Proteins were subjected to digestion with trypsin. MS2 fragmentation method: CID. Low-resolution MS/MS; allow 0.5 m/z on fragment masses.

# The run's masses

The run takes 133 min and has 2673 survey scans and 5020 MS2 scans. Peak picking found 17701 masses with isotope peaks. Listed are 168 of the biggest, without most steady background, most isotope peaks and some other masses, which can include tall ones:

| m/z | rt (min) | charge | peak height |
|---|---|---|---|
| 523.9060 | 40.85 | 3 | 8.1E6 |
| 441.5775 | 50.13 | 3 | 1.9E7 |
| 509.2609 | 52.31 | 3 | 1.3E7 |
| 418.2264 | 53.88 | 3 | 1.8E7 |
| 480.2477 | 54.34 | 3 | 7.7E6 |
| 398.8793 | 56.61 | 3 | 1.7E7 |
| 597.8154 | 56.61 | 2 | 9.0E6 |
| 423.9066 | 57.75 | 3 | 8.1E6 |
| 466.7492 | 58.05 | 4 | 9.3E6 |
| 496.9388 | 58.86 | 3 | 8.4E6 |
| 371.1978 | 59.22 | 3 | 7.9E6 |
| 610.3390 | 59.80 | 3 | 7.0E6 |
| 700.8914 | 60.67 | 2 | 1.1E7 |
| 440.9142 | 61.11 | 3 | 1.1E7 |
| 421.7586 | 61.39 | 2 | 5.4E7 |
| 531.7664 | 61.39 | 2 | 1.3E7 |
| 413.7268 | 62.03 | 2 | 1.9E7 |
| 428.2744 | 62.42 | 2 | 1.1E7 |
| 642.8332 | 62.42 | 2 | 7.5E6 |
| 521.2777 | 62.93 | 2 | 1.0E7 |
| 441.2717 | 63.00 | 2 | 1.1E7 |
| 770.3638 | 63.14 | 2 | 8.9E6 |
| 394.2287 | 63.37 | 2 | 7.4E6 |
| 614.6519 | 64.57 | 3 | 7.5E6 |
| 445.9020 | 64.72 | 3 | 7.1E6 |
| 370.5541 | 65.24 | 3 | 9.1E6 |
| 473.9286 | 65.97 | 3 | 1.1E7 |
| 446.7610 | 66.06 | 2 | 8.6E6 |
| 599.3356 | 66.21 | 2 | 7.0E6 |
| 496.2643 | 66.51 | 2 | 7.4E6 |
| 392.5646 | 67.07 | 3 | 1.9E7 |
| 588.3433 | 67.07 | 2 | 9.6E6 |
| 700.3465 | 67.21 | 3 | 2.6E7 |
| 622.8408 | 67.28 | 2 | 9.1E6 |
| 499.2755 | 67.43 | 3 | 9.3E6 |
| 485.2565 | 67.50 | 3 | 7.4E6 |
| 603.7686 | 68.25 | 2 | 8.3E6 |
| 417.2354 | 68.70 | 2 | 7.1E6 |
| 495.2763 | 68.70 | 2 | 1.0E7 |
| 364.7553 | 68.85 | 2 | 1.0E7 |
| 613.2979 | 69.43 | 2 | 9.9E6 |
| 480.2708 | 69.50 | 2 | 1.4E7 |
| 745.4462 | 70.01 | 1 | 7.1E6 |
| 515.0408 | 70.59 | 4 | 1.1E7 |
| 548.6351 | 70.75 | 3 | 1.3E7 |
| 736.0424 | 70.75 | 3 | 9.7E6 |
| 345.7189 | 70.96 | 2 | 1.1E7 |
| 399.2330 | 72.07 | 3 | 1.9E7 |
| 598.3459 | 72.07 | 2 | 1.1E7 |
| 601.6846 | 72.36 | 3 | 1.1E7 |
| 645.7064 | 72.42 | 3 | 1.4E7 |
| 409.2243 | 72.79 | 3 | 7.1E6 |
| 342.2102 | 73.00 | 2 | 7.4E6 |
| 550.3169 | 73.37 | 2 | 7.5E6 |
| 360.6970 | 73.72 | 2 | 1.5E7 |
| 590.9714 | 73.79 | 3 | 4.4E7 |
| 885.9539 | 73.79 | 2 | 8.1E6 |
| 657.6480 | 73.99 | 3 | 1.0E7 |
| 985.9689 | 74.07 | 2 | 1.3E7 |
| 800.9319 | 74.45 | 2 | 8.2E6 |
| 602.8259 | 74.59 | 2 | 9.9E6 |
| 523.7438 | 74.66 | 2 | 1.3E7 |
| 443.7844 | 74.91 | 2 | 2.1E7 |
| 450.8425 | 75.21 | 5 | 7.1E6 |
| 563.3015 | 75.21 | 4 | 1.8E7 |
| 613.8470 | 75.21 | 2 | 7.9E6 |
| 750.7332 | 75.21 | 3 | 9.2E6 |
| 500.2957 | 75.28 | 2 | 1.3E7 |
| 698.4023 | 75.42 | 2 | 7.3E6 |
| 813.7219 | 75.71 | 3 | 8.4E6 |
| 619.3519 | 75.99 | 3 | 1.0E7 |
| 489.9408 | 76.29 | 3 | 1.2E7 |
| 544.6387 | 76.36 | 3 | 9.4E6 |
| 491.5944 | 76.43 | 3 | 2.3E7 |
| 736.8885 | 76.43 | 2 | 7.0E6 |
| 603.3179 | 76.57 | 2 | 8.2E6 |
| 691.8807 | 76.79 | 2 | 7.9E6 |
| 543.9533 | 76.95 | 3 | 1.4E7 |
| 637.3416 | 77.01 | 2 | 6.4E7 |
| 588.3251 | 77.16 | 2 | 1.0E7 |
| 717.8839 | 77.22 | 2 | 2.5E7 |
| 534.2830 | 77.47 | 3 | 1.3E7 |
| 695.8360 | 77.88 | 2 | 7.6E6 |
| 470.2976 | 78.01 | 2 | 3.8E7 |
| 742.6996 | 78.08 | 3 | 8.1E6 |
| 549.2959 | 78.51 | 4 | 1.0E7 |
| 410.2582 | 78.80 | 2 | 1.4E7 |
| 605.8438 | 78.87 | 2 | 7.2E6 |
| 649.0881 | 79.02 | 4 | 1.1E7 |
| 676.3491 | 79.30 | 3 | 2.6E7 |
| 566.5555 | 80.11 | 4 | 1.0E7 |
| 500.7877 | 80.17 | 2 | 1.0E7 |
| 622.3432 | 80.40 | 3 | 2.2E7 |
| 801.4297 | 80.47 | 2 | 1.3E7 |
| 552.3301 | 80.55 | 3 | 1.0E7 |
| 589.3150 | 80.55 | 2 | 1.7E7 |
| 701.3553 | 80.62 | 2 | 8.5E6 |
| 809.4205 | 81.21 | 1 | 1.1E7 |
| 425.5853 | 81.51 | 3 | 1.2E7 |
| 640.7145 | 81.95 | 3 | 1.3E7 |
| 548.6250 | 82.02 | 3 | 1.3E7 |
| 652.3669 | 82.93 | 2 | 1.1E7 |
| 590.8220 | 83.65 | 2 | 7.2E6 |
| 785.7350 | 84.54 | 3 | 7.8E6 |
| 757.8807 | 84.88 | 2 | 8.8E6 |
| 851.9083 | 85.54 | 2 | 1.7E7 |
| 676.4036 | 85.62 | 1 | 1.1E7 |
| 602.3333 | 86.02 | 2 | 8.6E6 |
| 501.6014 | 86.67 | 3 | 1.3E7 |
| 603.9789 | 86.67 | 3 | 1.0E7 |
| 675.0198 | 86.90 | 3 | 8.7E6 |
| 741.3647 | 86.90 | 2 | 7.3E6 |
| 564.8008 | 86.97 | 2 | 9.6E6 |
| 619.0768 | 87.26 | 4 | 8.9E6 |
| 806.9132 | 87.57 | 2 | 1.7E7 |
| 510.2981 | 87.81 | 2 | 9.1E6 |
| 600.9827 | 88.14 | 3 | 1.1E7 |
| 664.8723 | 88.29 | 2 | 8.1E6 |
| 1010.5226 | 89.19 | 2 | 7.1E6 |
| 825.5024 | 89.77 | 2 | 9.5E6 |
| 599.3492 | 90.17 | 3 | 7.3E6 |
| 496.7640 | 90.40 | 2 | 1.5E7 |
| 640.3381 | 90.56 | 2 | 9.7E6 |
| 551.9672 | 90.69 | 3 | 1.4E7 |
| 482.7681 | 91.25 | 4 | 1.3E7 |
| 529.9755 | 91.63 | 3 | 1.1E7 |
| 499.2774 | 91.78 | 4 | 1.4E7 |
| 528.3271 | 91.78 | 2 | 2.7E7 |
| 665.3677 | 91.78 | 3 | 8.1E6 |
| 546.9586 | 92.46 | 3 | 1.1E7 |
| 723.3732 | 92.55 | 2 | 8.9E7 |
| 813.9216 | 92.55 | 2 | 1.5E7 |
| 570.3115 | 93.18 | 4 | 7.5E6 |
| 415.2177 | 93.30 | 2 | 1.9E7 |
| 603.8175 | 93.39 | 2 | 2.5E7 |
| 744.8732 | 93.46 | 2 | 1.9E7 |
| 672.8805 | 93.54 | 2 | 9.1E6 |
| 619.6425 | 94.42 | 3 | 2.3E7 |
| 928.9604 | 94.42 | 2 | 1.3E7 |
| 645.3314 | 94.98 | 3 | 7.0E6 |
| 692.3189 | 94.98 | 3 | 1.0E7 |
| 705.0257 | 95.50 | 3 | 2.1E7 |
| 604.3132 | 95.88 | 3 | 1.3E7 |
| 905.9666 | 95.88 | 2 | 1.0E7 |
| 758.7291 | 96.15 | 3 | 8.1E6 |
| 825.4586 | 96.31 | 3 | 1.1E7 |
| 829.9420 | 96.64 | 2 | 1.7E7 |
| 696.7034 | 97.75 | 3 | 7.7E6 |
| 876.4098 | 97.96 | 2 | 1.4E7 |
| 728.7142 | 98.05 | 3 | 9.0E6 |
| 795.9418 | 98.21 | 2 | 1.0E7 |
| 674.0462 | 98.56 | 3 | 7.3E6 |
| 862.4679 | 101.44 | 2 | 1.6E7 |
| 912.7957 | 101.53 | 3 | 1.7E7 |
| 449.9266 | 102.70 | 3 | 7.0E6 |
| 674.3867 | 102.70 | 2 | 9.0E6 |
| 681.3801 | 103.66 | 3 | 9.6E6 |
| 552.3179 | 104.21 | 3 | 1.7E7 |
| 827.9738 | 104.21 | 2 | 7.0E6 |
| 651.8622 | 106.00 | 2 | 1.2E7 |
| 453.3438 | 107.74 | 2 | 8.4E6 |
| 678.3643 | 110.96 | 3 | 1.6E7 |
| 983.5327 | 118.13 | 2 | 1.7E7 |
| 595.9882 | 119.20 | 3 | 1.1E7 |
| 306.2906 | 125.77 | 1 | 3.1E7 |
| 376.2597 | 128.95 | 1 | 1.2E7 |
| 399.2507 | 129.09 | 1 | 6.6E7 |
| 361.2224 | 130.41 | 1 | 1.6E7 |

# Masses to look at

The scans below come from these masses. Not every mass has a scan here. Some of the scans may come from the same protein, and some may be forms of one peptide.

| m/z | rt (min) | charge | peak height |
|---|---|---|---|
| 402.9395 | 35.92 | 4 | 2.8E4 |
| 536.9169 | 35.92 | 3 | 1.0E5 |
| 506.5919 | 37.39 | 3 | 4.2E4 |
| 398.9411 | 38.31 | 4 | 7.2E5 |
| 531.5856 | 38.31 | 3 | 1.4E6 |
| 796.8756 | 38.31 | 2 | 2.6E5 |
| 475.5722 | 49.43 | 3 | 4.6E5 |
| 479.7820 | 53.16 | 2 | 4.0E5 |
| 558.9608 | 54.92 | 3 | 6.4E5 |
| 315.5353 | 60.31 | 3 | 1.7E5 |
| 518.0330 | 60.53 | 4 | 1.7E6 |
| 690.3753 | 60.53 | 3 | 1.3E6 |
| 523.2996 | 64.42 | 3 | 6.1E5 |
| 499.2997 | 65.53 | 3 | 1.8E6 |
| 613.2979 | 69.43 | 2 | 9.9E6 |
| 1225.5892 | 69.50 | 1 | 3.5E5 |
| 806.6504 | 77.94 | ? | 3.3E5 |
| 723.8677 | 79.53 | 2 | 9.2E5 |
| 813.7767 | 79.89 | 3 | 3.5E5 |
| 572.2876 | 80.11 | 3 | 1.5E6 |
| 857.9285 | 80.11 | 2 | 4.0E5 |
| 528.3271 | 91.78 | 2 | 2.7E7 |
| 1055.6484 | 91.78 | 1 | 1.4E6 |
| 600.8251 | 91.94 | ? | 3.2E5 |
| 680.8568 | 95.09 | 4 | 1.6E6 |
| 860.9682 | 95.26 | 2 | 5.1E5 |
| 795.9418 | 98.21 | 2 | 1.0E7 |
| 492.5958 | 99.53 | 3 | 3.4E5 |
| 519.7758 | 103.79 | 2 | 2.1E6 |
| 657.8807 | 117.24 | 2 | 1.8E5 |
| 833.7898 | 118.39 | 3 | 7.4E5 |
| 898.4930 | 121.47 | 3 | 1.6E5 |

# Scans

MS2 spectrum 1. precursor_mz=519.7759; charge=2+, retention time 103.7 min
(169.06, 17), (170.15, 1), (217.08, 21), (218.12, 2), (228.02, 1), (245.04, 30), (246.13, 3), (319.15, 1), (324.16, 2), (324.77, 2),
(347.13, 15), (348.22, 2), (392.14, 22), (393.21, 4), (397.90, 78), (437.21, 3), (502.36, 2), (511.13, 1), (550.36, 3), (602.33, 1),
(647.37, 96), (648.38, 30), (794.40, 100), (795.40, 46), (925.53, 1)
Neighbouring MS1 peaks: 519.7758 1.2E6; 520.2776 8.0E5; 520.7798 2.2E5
Putative peptide: LMFPIFDR
Match confidence: 0.99
Peak labels:
ion	m/z
a2	217.08
b2	245.04
y5^2	324.16
b3	392.14
b3 M+1	393.21
y6^2	397.90
y3	437.21
y4	550.36
b5	602.33
y5	647.37
y5 M+1	648.38
y6	794.40
y6 M+1	795.40

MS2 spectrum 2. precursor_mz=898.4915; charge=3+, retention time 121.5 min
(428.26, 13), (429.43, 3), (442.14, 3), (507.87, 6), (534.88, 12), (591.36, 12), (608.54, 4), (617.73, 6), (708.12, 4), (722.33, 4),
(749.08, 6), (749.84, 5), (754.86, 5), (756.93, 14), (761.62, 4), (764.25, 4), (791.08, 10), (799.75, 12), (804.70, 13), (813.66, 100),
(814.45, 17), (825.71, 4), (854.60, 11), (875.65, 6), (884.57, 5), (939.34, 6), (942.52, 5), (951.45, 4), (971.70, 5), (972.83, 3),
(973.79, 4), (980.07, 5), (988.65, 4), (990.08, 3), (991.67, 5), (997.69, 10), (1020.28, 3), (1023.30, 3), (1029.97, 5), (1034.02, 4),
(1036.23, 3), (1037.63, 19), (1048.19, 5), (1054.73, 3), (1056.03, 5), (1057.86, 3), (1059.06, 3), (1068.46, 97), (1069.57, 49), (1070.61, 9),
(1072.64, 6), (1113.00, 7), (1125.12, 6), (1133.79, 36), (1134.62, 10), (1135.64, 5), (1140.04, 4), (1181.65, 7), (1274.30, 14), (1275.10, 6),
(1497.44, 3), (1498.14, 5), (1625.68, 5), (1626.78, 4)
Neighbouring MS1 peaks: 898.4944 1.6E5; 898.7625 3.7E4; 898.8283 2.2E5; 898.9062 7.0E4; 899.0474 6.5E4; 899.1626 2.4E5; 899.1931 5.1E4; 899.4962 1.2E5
Putative peptide: NKGVQPLLDAVVDYLPSPMDIPAIK
Match confidence: 0.90
Peak labels:
ion	m/z
y4	428.26
y4 M+1	429.43
y10^2	534.88
y11^2	591.36
b14^2	756.93
b15-H2O^2	804.70
b15^2	813.66
y24-H2O^3	854.60
y8	884.57
y9	971.70
y9 M+1	972.83
y10	1068.46
y10 M+1	1069.57
b21^2	1133.79
y11	1181.65
b24^2	1274.30
b15	1625.68
b15 M+1	1626.78

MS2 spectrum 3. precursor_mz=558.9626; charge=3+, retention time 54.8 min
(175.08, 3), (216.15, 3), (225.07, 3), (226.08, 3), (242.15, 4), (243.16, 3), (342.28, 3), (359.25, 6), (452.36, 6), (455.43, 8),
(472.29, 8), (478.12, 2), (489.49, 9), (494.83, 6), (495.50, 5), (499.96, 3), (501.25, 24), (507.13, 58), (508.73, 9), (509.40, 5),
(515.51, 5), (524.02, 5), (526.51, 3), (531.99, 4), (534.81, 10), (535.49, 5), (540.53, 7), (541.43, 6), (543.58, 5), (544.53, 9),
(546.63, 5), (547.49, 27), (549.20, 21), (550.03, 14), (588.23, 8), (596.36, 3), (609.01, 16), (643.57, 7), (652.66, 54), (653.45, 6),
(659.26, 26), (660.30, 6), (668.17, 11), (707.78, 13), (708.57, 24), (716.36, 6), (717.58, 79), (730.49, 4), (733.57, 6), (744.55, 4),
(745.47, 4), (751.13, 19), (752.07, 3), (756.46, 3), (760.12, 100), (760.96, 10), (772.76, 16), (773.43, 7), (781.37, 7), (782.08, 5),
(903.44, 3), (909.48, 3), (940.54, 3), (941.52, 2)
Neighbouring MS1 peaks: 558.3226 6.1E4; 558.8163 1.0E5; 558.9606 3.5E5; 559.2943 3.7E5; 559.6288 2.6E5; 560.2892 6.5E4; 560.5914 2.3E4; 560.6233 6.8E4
Putative peptide: GVSQSLGHHIANDAIR
Match confidence: 0.99
Peak labels:
ion	m/z
y1	175.08
a3	216.15
b3-H2O	226.08
y3	359.25
b9^2	452.36
y8^2	455.43
y14^3	507.13
b10^2	508.73
b11^2	544.53
y5	588.23
y11^2	609.01
y12^2	652.66
y6	659.26
y6 M+1	660.30
y13-NH3^2 or y13-H2O^2	707.78
y13^2	716.36
b15^2 or y14-H2O^2	751.13
y14^2	760.12
b9	903.44
y8	909.48

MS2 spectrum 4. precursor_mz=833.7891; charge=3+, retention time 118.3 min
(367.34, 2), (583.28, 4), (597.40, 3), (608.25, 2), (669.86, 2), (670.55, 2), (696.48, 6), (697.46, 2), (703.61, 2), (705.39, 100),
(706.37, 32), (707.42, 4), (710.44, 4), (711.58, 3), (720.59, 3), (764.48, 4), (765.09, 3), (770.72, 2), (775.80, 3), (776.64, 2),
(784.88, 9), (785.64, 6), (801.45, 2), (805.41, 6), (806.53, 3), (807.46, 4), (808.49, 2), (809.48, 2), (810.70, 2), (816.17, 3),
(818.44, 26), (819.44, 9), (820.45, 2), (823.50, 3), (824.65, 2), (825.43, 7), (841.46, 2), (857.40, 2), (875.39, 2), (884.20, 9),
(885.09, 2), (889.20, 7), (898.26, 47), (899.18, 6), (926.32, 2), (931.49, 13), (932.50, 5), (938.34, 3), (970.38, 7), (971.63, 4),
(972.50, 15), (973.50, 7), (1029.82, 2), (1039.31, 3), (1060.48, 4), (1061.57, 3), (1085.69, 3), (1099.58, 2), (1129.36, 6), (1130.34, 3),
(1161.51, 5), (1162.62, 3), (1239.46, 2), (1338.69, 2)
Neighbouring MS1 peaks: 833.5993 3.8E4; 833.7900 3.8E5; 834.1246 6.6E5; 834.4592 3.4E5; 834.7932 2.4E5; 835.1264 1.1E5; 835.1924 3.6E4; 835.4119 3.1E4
Putative peptide: PKEEVLEFPGIVTELLPNATFR
Match confidence: 0.99
Peak labels:
ion	m/z
b5	583.28
y5	608.25
b12^2	669.86
b6	696.48
b6 M+1	697.46
y6	705.39
y6 M+1	706.37
b13^2	720.59
y14^2	764.48
b14^2	784.88
b7-H2O	807.46
b7-H2O M+1	808.49
y7	818.44
y7 M+1	819.44
b7	825.43
b16^2	898.26
y8	931.49
y8 M+1	932.50
b8	972.50
b8 M+1	973.50
y9	1060.48
y9 M+1	1061.57
b12	1338.69

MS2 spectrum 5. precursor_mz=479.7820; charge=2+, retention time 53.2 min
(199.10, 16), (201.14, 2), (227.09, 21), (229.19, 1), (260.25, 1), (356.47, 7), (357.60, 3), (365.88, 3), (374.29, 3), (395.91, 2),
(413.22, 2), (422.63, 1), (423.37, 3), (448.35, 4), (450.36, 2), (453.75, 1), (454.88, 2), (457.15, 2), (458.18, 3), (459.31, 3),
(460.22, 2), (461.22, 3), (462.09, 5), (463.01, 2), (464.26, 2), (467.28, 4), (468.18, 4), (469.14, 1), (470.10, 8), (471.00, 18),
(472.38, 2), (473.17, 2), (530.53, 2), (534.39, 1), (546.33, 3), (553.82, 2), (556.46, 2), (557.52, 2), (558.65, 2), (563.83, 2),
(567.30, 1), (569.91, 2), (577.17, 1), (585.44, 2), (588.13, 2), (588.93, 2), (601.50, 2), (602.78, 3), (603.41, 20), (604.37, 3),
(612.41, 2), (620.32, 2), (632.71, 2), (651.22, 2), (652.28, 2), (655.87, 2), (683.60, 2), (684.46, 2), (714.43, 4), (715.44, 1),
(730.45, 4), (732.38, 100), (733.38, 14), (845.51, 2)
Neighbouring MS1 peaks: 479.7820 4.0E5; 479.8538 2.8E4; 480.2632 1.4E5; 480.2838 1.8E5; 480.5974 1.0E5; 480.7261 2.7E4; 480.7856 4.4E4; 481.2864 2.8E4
Putative peptide: IIEGATNLK
Match confidence: 0.99
Peak labels:
ion	m/z
a2	199.10
b2	227.09
y3	374.29
y8^2	423.37
y4-NH3	458.18
p-H2O^2	471.00
y5	546.33
y6	603.41
y6 M+1	604.37
y7-H2O	714.43
y7-H2O M+1	715.44
y7	732.38
y7 M+1	733.38
y8	845.51

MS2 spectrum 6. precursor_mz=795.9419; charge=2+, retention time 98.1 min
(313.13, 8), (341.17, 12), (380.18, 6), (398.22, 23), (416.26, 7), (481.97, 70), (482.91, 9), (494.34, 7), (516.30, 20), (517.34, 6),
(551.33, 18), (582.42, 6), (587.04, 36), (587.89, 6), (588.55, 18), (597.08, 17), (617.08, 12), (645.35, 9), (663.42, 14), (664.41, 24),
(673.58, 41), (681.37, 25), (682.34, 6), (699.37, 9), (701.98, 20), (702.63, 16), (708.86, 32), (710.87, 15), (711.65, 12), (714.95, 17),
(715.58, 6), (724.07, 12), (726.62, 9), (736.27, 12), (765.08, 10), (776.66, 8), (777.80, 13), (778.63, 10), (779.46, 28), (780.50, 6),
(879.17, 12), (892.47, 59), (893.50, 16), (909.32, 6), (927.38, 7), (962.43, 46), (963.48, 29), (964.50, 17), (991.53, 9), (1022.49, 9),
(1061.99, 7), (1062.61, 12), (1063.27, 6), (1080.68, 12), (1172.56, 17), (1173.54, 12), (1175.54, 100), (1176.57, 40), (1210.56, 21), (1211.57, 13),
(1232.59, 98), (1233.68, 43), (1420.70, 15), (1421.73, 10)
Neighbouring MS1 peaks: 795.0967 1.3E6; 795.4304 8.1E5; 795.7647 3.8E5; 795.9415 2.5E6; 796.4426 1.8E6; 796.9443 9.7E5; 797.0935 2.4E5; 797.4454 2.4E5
Putative peptide: SGTIGPSVIDIGALYK
Match confidence: 0.99
Peak labels:
ion	m/z
b4-H2O	341.17
b5-H2O	398.22
b5	416.26
y4	494.34
y5	551.33
b7-H2O	582.42
y11^2	588.55
y12^2	617.08
y6	664.41
y13^2	673.58
b8-H2O	681.37
b8	699.37
y14^2	724.07
y7	779.46
y7 M+1	780.50
y8	892.47
y8 M+1	893.50
b10-H2O	909.32
b10	927.38
y9	991.53
b11-H2O	1022.49
y11	1175.54
y11 M+1	1176.57
y12	1232.59
y12 M+1	1233.68

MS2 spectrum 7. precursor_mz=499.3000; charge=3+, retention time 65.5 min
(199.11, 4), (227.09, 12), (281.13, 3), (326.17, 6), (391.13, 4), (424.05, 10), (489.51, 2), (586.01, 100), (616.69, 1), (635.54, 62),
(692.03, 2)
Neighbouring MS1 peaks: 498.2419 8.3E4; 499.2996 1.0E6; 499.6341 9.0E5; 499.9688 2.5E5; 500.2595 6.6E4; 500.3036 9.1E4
Putative peptide: LLVPAGTEGVKVNAK
Match confidence: 0.60
Peak labels:
ion	m/z
a2	199.11
b2	227.09
b3	326.17
y13^3	424.05
y12^2	586.01
y13^2	635.54

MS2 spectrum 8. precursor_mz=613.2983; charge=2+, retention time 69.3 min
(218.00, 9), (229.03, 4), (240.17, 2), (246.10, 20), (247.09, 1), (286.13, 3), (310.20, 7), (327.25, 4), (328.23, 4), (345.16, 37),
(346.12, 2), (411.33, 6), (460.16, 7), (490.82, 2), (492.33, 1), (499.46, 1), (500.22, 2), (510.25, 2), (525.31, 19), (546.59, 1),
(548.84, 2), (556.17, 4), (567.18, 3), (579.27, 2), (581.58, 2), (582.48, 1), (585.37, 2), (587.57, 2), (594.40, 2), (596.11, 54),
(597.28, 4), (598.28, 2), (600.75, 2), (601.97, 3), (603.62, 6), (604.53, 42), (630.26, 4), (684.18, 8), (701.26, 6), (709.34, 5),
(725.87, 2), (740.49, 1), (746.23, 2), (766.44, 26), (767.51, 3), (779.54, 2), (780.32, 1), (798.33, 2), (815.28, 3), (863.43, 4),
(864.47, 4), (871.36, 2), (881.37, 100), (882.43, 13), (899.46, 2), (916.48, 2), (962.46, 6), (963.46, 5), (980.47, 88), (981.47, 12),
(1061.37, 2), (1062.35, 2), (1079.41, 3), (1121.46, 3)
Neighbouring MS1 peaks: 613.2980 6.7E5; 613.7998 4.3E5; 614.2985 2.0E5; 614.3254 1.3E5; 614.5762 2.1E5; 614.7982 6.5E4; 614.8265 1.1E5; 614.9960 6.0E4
Putative peptide: NMVDGLANTYK
Match confidence: 0.99
Peak labels:
ion	m/z
a2	218.00
b2-NH3	229.03
b2	246.10
y2	310.20
b3-H2O	327.25
b3	345.16
y3	411.33
b4	460.16
b5-NH3	500.22
y4	525.31
y10^2	556.17
y5	596.11
y5 M+1	597.28
p-H2O^2	604.53
b6	630.26
b7-NH3	684.18
b7	701.26
y6	709.34
y7	766.44
y7 M+1	767.51
b8-NH3	798.33
b8	815.28
y8-H2O	863.43
y8-NH3	864.47
y8	881.37
y8 M+1	882.43
y9-H2O	962.46
y9	980.47
y9 M+1	981.47
b10	1079.41

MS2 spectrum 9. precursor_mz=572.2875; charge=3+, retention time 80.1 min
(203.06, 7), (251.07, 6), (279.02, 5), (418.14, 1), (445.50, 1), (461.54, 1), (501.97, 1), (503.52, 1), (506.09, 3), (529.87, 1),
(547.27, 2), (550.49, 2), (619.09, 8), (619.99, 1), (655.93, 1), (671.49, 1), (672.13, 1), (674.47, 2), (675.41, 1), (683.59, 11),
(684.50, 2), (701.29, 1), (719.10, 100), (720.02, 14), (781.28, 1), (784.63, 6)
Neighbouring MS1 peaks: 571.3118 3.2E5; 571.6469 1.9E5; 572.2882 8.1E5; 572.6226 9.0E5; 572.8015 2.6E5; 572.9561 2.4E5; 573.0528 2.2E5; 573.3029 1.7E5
Putative peptide: FMAEAYILTKEEGGR
Match confidence: 0.99
Peak labels:
ion	m/z
a2	251.07
b2	279.02
y5	547.27
y11^2	619.09
y12-H2O^2	674.47
y12^2	683.59
y13^2	719.10
y14^2	784.63

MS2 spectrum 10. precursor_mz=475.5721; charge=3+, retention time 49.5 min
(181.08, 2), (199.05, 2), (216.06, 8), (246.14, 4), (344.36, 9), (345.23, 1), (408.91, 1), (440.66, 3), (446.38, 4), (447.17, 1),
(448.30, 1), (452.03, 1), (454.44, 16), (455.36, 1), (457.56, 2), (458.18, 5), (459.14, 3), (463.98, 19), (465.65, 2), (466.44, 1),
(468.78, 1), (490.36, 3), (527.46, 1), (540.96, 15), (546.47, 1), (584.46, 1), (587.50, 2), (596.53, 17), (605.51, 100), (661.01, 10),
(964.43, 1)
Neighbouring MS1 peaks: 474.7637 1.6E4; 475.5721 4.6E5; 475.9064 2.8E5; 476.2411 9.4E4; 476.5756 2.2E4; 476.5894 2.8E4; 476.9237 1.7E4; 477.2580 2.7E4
Putative peptide: SQETYELKAEAR
Match confidence: 0.99
Peak labels:
ion	m/z
b2	216.06
y2	246.14
y6^2	344.36
y11-H2O^3	440.66
y9^2	540.96
y10-H2O^2	596.53
y10^2	605.51

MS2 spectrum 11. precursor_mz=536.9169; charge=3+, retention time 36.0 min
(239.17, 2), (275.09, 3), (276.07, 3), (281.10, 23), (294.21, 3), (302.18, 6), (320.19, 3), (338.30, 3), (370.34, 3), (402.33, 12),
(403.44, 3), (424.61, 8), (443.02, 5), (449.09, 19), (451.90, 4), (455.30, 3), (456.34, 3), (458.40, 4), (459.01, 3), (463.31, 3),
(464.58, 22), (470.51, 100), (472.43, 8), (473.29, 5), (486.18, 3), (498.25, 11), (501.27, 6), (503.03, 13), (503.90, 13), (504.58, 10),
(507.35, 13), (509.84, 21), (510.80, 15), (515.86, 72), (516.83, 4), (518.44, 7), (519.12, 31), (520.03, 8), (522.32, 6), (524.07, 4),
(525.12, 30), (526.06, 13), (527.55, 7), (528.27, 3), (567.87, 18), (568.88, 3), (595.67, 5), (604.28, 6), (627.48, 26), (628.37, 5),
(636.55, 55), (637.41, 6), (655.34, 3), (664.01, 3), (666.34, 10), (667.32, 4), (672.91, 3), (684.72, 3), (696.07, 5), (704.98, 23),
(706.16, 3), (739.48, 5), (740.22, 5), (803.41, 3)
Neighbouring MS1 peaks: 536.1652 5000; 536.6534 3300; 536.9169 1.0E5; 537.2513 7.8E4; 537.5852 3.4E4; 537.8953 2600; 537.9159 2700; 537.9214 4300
Putative peptide: VTHHTMVHEQM[+15.9949]SR
Match confidence: 0.99
Peak labels:
ion	m/z
b3-H2O	320.19
b3	338.30
y6^2	402.33
y11^3	470.51
y12^3	503.90
y9^2	567.87
y10-H2O^2	627.48
y10^2	636.55
y5	666.34
y5 M+1	667.32
y11^2	704.98
y6	803.41

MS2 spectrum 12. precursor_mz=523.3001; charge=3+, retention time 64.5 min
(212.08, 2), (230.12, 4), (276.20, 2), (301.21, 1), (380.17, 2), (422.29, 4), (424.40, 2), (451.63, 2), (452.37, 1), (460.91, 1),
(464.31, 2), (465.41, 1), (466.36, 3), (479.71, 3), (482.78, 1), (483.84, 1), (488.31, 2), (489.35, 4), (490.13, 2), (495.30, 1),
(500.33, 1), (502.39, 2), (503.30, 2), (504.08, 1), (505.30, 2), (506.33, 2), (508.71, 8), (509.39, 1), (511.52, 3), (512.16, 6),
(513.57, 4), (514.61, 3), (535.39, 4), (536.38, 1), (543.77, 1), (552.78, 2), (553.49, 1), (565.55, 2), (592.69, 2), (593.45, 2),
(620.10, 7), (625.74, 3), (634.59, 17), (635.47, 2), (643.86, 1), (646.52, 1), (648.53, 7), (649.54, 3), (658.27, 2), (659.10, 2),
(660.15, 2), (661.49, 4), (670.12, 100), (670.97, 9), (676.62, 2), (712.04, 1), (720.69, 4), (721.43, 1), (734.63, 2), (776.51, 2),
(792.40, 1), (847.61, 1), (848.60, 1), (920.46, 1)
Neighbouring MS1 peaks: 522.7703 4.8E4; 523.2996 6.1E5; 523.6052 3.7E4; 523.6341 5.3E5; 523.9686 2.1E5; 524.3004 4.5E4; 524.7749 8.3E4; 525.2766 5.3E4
Putative peptide: TKAYEQAQLIFKK
Match confidence: 0.99
Peak labels:
ion	m/z
b2	230.12
y3	422.29
y7^2	424.40
y8^2	488.31
b9-H2O^2 or b9-NH3^2	508.71
y4	535.39
y4 M+1	536.38
y9^2	552.78
y10^2	634.59
y5	648.53
y5 M+1	649.54
y11^2	670.12

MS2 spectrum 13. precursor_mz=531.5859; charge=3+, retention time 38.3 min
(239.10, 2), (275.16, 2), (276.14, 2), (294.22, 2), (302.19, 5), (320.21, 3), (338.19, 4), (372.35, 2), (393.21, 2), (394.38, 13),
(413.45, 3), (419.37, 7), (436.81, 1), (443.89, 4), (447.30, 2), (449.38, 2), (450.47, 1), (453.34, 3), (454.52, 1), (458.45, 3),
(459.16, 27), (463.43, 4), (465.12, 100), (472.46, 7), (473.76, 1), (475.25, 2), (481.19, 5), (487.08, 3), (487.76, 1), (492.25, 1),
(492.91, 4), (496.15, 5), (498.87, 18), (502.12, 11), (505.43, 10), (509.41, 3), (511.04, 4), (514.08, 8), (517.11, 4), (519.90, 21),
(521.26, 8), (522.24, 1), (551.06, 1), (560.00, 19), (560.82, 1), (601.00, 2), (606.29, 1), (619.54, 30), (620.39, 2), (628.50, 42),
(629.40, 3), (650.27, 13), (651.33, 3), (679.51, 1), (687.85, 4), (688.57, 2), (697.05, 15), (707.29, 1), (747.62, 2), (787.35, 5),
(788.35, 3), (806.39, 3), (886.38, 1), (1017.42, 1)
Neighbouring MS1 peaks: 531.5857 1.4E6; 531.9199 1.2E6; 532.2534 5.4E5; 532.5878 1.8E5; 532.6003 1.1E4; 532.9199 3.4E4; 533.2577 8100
Against scan 11, this peptide measures about 15.99 Da lighter. Shared peaks include scan 11's b3. Shifted by that mass, divided by the ion's charge: scan 11's y5 to 650.27, y6 to 787.35, y6^2 to 394.38, y9^2 to 560.00, y10^2 to 628.50.
Putative peptide: VTHHTMVHEQMSR
Match confidence: 0.99
Peak labels:
ion	m/z
b3-H2O	320.21
b3	338.19
y3	393.21
y6^2	394.38
y7^2	443.89
y11^3	465.12
b8^2	472.46
b4	475.25
y12^3	498.87
y8^2	509.41
y4	521.26
y4 M+1	522.24
y9^2	560.00
b10^2	601.00
y10-H2O^2	619.54
y10^2	628.50
y5	650.27
y5 M+1	651.33
y11^2	697.05
y12^2	747.62
y6	787.35
b7	806.39

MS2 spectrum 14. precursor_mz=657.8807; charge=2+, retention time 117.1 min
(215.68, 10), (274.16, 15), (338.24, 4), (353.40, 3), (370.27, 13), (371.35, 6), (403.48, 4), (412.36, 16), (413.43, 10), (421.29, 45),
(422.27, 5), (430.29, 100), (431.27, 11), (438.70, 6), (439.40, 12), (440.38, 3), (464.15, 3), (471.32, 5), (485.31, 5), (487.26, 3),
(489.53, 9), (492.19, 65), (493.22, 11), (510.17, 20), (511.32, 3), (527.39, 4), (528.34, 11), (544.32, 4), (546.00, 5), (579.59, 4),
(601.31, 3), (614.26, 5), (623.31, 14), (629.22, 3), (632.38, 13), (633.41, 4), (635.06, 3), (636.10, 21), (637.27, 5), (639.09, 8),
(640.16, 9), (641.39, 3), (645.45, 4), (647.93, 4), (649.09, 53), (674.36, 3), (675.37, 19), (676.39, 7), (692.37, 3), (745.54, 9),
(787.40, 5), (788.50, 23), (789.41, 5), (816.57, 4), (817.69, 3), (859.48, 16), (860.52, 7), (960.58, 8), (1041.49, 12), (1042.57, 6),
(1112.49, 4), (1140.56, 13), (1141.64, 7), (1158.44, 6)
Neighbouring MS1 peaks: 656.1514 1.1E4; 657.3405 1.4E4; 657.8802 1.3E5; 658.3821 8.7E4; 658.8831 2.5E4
Putative peptide: [-17.0265]-QLLTALFDRVR
Match confidence: 0.99
Peak labels:
ion	m/z
y2	274.16
b3	338.24
b4-H2O	421.29
y3	430.29
y3 M+1	431.27
y7^2	438.70
y8^2	489.53
b5-H2O	492.19
b5	510.17
b5 M+1	511.32
b6	623.31
p-H2O^2	649.09
y5-H2O	674.36
y5-NH3	675.37
y5-NH3 M+1	676.39
y5	692.37
y6-H2O	787.40
y7-NH3	859.48
y7-NH3 M+1	860.52
b9	1041.49
b9 M+1	1042.57
b10	1140.56
b10 M+1	1141.64

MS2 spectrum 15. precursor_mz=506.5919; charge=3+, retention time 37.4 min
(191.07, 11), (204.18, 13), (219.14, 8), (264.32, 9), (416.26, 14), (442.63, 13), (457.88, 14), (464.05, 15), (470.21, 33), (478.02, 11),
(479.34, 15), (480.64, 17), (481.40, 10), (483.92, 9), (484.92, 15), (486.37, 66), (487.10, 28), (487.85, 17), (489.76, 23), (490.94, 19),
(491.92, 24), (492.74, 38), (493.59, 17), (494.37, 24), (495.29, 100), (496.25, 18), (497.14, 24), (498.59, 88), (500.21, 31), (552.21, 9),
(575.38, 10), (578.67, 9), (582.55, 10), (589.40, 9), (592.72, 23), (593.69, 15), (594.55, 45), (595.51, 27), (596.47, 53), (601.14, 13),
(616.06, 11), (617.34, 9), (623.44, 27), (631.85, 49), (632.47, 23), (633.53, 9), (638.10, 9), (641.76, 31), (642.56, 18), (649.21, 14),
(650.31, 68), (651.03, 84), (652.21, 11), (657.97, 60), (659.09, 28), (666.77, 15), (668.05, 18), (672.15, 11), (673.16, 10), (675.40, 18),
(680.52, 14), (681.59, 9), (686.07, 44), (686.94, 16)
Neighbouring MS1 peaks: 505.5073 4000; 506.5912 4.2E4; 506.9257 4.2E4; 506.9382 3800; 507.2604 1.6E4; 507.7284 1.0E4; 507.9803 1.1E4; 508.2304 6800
Putative peptide: FADNGEKPKPTEGK
Match confidence: 0.90
Peak labels:
ion	m/z
y2	204.18
b2	219.14
b9^2	494.37
y12^2	650.31
b12^2	657.97
y13^2	686.07

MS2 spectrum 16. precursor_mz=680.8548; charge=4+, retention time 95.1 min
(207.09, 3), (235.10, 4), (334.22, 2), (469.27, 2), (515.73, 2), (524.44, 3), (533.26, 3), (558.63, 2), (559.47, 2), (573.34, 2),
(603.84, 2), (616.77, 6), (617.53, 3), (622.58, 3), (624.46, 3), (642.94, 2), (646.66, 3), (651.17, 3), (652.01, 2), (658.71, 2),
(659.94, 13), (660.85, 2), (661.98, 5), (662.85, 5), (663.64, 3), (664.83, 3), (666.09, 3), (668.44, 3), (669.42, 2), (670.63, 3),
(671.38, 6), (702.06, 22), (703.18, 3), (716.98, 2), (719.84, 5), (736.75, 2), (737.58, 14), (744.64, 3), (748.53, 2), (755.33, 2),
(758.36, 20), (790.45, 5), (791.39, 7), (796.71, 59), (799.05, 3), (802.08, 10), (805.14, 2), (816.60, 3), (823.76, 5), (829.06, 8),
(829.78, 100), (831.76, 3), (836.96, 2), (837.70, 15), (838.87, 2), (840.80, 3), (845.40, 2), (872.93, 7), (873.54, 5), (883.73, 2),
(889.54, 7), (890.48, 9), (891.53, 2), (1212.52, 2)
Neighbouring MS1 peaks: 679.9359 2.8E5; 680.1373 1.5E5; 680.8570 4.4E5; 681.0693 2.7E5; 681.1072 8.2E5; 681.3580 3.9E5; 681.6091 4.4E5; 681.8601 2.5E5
Putative peptide: none found

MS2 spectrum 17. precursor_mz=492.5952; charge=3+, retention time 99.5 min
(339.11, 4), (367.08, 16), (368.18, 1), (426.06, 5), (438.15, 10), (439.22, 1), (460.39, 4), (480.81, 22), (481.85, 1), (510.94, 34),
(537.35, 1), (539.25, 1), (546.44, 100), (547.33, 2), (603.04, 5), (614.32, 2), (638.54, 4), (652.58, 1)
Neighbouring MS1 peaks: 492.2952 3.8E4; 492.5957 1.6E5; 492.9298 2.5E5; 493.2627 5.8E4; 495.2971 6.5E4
Putative peptide: EAALATFFKPIHM
Match confidence: 0.99
Peak labels:
ion	m/z
b4-H2O	367.08
b4-H2O M+1	368.18
b5-H2O	438.15
b5-H2O M+1	439.22
y7^2	460.39
y8^2	510.94
y9^2	546.44
y10^2	603.04
y11^2	638.54

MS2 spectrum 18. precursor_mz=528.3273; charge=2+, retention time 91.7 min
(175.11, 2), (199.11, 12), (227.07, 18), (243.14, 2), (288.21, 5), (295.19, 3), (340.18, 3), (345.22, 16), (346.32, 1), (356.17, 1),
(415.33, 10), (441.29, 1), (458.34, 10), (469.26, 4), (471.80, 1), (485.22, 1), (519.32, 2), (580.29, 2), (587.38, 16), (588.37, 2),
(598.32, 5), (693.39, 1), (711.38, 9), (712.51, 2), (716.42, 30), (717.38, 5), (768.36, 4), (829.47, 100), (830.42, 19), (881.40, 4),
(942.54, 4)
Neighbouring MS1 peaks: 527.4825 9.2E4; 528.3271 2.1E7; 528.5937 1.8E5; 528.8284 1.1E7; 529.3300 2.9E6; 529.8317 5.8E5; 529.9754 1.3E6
Putative peptide: ILLEEIGLR
Match confidence: 0.99
Peak labels:
ion	m/z
y1	175.11
a2	199.11
b2	227.07
y2	288.21
b3	340.18
y3	345.22
y7^2	415.33
y4	458.34
b4	469.26
p-H2O^2	519.32
b5-H2O	580.29
y5	587.38
y5 M+1	588.37
b5	598.32
b6-H2O	693.39
b6	711.38
b6 M+1	712.51
y6	716.42
y6 M+1	717.38
b7	768.36
y7	829.47
y7 M+1	830.42
b8	881.40
y8	942.54

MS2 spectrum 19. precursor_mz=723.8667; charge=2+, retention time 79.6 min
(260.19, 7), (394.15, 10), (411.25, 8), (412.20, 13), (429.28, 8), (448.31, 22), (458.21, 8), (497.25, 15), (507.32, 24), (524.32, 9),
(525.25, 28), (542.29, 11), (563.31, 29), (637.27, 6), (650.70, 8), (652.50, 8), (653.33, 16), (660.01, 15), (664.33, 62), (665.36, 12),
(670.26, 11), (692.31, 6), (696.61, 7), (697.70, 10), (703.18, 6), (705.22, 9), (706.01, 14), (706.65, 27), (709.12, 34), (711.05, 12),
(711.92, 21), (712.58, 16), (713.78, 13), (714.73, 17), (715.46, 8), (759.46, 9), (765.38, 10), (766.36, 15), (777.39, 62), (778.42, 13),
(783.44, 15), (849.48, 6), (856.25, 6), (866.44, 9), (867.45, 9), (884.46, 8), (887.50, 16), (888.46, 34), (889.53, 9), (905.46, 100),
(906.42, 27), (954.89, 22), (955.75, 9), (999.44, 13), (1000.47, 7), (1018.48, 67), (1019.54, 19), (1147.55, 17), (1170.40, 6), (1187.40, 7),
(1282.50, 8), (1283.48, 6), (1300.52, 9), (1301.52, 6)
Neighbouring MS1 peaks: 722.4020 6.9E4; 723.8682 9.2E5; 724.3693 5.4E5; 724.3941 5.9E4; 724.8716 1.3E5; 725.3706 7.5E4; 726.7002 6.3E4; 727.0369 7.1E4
Putative peptide: GAGNEIQLTDGMLK
Match confidence: 0.99
Peak labels:
ion	m/z
y2	260.19
b5-H2O	411.25
b5-NH3	412.20
b5	429.28
y4	448.31
b6-H2O	524.32
b6-NH3	525.25
b6	542.29
y5	563.31
b7-NH3	653.33
y12^2	660.01
y6	664.33
y6 M+1	665.36
b7	670.26
p-H2O^2	714.73
b8-H2O	765.38
b8-NH3	766.36
y7	777.39
y7 M+1	778.42
b8	783.44
b9-H2O	866.44
b9-NH3	867.45
b9	884.46
y8-H2O	887.50
y8-NH3	888.46
y8-NH3 M+1	889.53
y8	905.46
y8 M+1	906.42
b10	999.44
y9	1018.48
y9 M+1	1019.54
y10	1147.55
b12-NH3	1170.40
b12	1187.40
b13	1300.52
b13 M+1	1301.52

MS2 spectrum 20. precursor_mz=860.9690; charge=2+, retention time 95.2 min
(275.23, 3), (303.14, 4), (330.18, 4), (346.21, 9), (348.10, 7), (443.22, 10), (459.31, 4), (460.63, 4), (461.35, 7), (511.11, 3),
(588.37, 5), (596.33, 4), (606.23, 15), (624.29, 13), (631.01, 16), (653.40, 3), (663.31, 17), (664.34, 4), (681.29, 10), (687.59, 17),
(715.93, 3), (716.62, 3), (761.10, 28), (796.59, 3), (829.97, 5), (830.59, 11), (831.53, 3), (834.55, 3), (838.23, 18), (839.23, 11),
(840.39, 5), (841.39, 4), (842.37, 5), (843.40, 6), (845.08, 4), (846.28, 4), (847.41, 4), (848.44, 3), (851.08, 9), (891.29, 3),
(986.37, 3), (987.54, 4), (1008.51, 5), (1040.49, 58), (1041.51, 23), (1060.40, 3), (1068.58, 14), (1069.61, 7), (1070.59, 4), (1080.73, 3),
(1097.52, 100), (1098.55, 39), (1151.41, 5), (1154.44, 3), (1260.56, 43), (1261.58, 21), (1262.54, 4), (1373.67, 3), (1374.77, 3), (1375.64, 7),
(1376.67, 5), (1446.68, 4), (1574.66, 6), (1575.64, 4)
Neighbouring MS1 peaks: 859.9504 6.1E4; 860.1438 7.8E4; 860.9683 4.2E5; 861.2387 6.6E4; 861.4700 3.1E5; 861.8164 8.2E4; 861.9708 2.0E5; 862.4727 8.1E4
Putative peptide: SIFIYGPINQELAQK
Match confidence: 0.99
Peak labels:
ion	m/z
y2	275.23
b3-H2O	330.18
y3	346.21
b3	348.10
b4-H2O	443.22
y4	459.31
b4	461.35
y5	588.37
a5	596.33
b5-H2O	606.23
b5	624.29
y11^2	631.01
a6	653.40
b6-H2O	663.31
b6-H2O M+1	664.34
b6	681.29
y12^2	687.59
y13^2	761.10
b8	891.29
b9-H2O	987.54
y9	1040.49
y9 M+1	1041.51
y10	1097.52
y10 M+1	1098.55
y11	1260.56
y11 M+1	1261.58
b11	1262.54
y12	1373.67
y12 M+1	1374.77
b12	1375.64
b12 M+1	1376.67
b13	1446.68
b14	1574.66
b14 M+1	1575.64

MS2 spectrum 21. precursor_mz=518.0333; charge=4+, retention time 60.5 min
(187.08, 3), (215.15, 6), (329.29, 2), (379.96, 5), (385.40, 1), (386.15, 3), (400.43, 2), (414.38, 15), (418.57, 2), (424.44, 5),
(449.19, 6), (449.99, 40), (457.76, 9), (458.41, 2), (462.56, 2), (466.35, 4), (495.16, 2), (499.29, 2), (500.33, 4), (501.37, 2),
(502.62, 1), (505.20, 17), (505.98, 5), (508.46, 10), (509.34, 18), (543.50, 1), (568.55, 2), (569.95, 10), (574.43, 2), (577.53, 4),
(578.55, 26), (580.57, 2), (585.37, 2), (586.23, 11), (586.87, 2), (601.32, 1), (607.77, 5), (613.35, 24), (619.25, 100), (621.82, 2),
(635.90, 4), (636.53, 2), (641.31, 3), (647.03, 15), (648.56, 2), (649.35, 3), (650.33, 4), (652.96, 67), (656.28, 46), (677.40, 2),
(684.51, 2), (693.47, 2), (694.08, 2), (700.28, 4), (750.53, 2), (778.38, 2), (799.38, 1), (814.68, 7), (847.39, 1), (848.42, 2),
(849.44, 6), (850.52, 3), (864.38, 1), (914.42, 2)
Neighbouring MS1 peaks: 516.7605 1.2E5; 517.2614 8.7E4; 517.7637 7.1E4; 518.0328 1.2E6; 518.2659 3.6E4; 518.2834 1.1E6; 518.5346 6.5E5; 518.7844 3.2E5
Putative peptide: ITVKGANDDQEAGINIVRR
Match confidence: 0.99
Peak labels:
ion	m/z
a2	187.08
b2	215.15
y7^2 or a4	414.38
y8^2	449.99
b9^2	457.76
y9-H2O^2	505.20
y10^2	578.55
b11^2 or y16^3	586.23
y17^3	619.25
y11^2	635.90
y18-H2O^3 or y18-NH3^3	647.03
b13^2	650.33
y18^3	652.96
y12^2	693.47
y15^2	814.68
b9	914.42

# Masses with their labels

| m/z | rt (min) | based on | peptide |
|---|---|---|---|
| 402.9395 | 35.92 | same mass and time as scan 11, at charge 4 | VTHHTMVHEQM[+15.9949]SR |
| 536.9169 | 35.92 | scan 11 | VTHHTMVHEQM[+15.9949]SR |
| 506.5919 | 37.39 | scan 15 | FADNGEKPKPTEGK |
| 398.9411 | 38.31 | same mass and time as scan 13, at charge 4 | VTHHTMVHEQMSR |
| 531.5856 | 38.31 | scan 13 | VTHHTMVHEQMSR |
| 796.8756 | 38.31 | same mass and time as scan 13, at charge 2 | VTHHTMVHEQMSR |
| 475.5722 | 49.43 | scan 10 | SQETYELKAEAR |
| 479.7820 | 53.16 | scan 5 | IIEGATNLK |
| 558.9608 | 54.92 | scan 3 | GVSQSLGHHIANDAIR |
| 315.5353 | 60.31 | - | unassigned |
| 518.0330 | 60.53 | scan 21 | ITVKGANDDQEAGINIVRR |
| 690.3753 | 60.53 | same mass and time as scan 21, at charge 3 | ITVKGANDDQEAGINIVRR |
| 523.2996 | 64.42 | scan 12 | TKAYEQAQLIFKK |
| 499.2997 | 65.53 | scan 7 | LLVPAGTEGVKVNAK (uncertain) |
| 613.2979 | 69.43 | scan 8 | NMVDGLANTYK |
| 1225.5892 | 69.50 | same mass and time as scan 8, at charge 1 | NMVDGLANTYK |
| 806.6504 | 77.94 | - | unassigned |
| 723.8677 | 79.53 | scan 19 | GAGNEIQLTDGMLK |
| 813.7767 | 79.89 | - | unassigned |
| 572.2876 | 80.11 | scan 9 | FMAEAYILTKEEGGR |
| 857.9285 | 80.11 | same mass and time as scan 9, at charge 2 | FMAEAYILTKEEGGR |
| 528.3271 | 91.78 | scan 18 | ILLEEIGLR |
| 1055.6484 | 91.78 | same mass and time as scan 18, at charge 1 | ILLEEIGLR |
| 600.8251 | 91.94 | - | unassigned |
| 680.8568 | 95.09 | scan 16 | unassigned |
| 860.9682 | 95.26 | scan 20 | SIFIYGPINQELAQK |
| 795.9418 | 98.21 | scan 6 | SGTIGPSVIDIGALYK |
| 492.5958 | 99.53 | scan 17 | EAALATFFKPIHM |
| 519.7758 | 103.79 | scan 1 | LMFPIFDR |
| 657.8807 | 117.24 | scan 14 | [-17.0265]-QLLTALFDRVR |
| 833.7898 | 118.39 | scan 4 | PKEEVLEFPGIVTELLPNATFR |
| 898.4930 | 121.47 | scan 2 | NKGVQPLLDAVVDYLPSPMDIPAIK |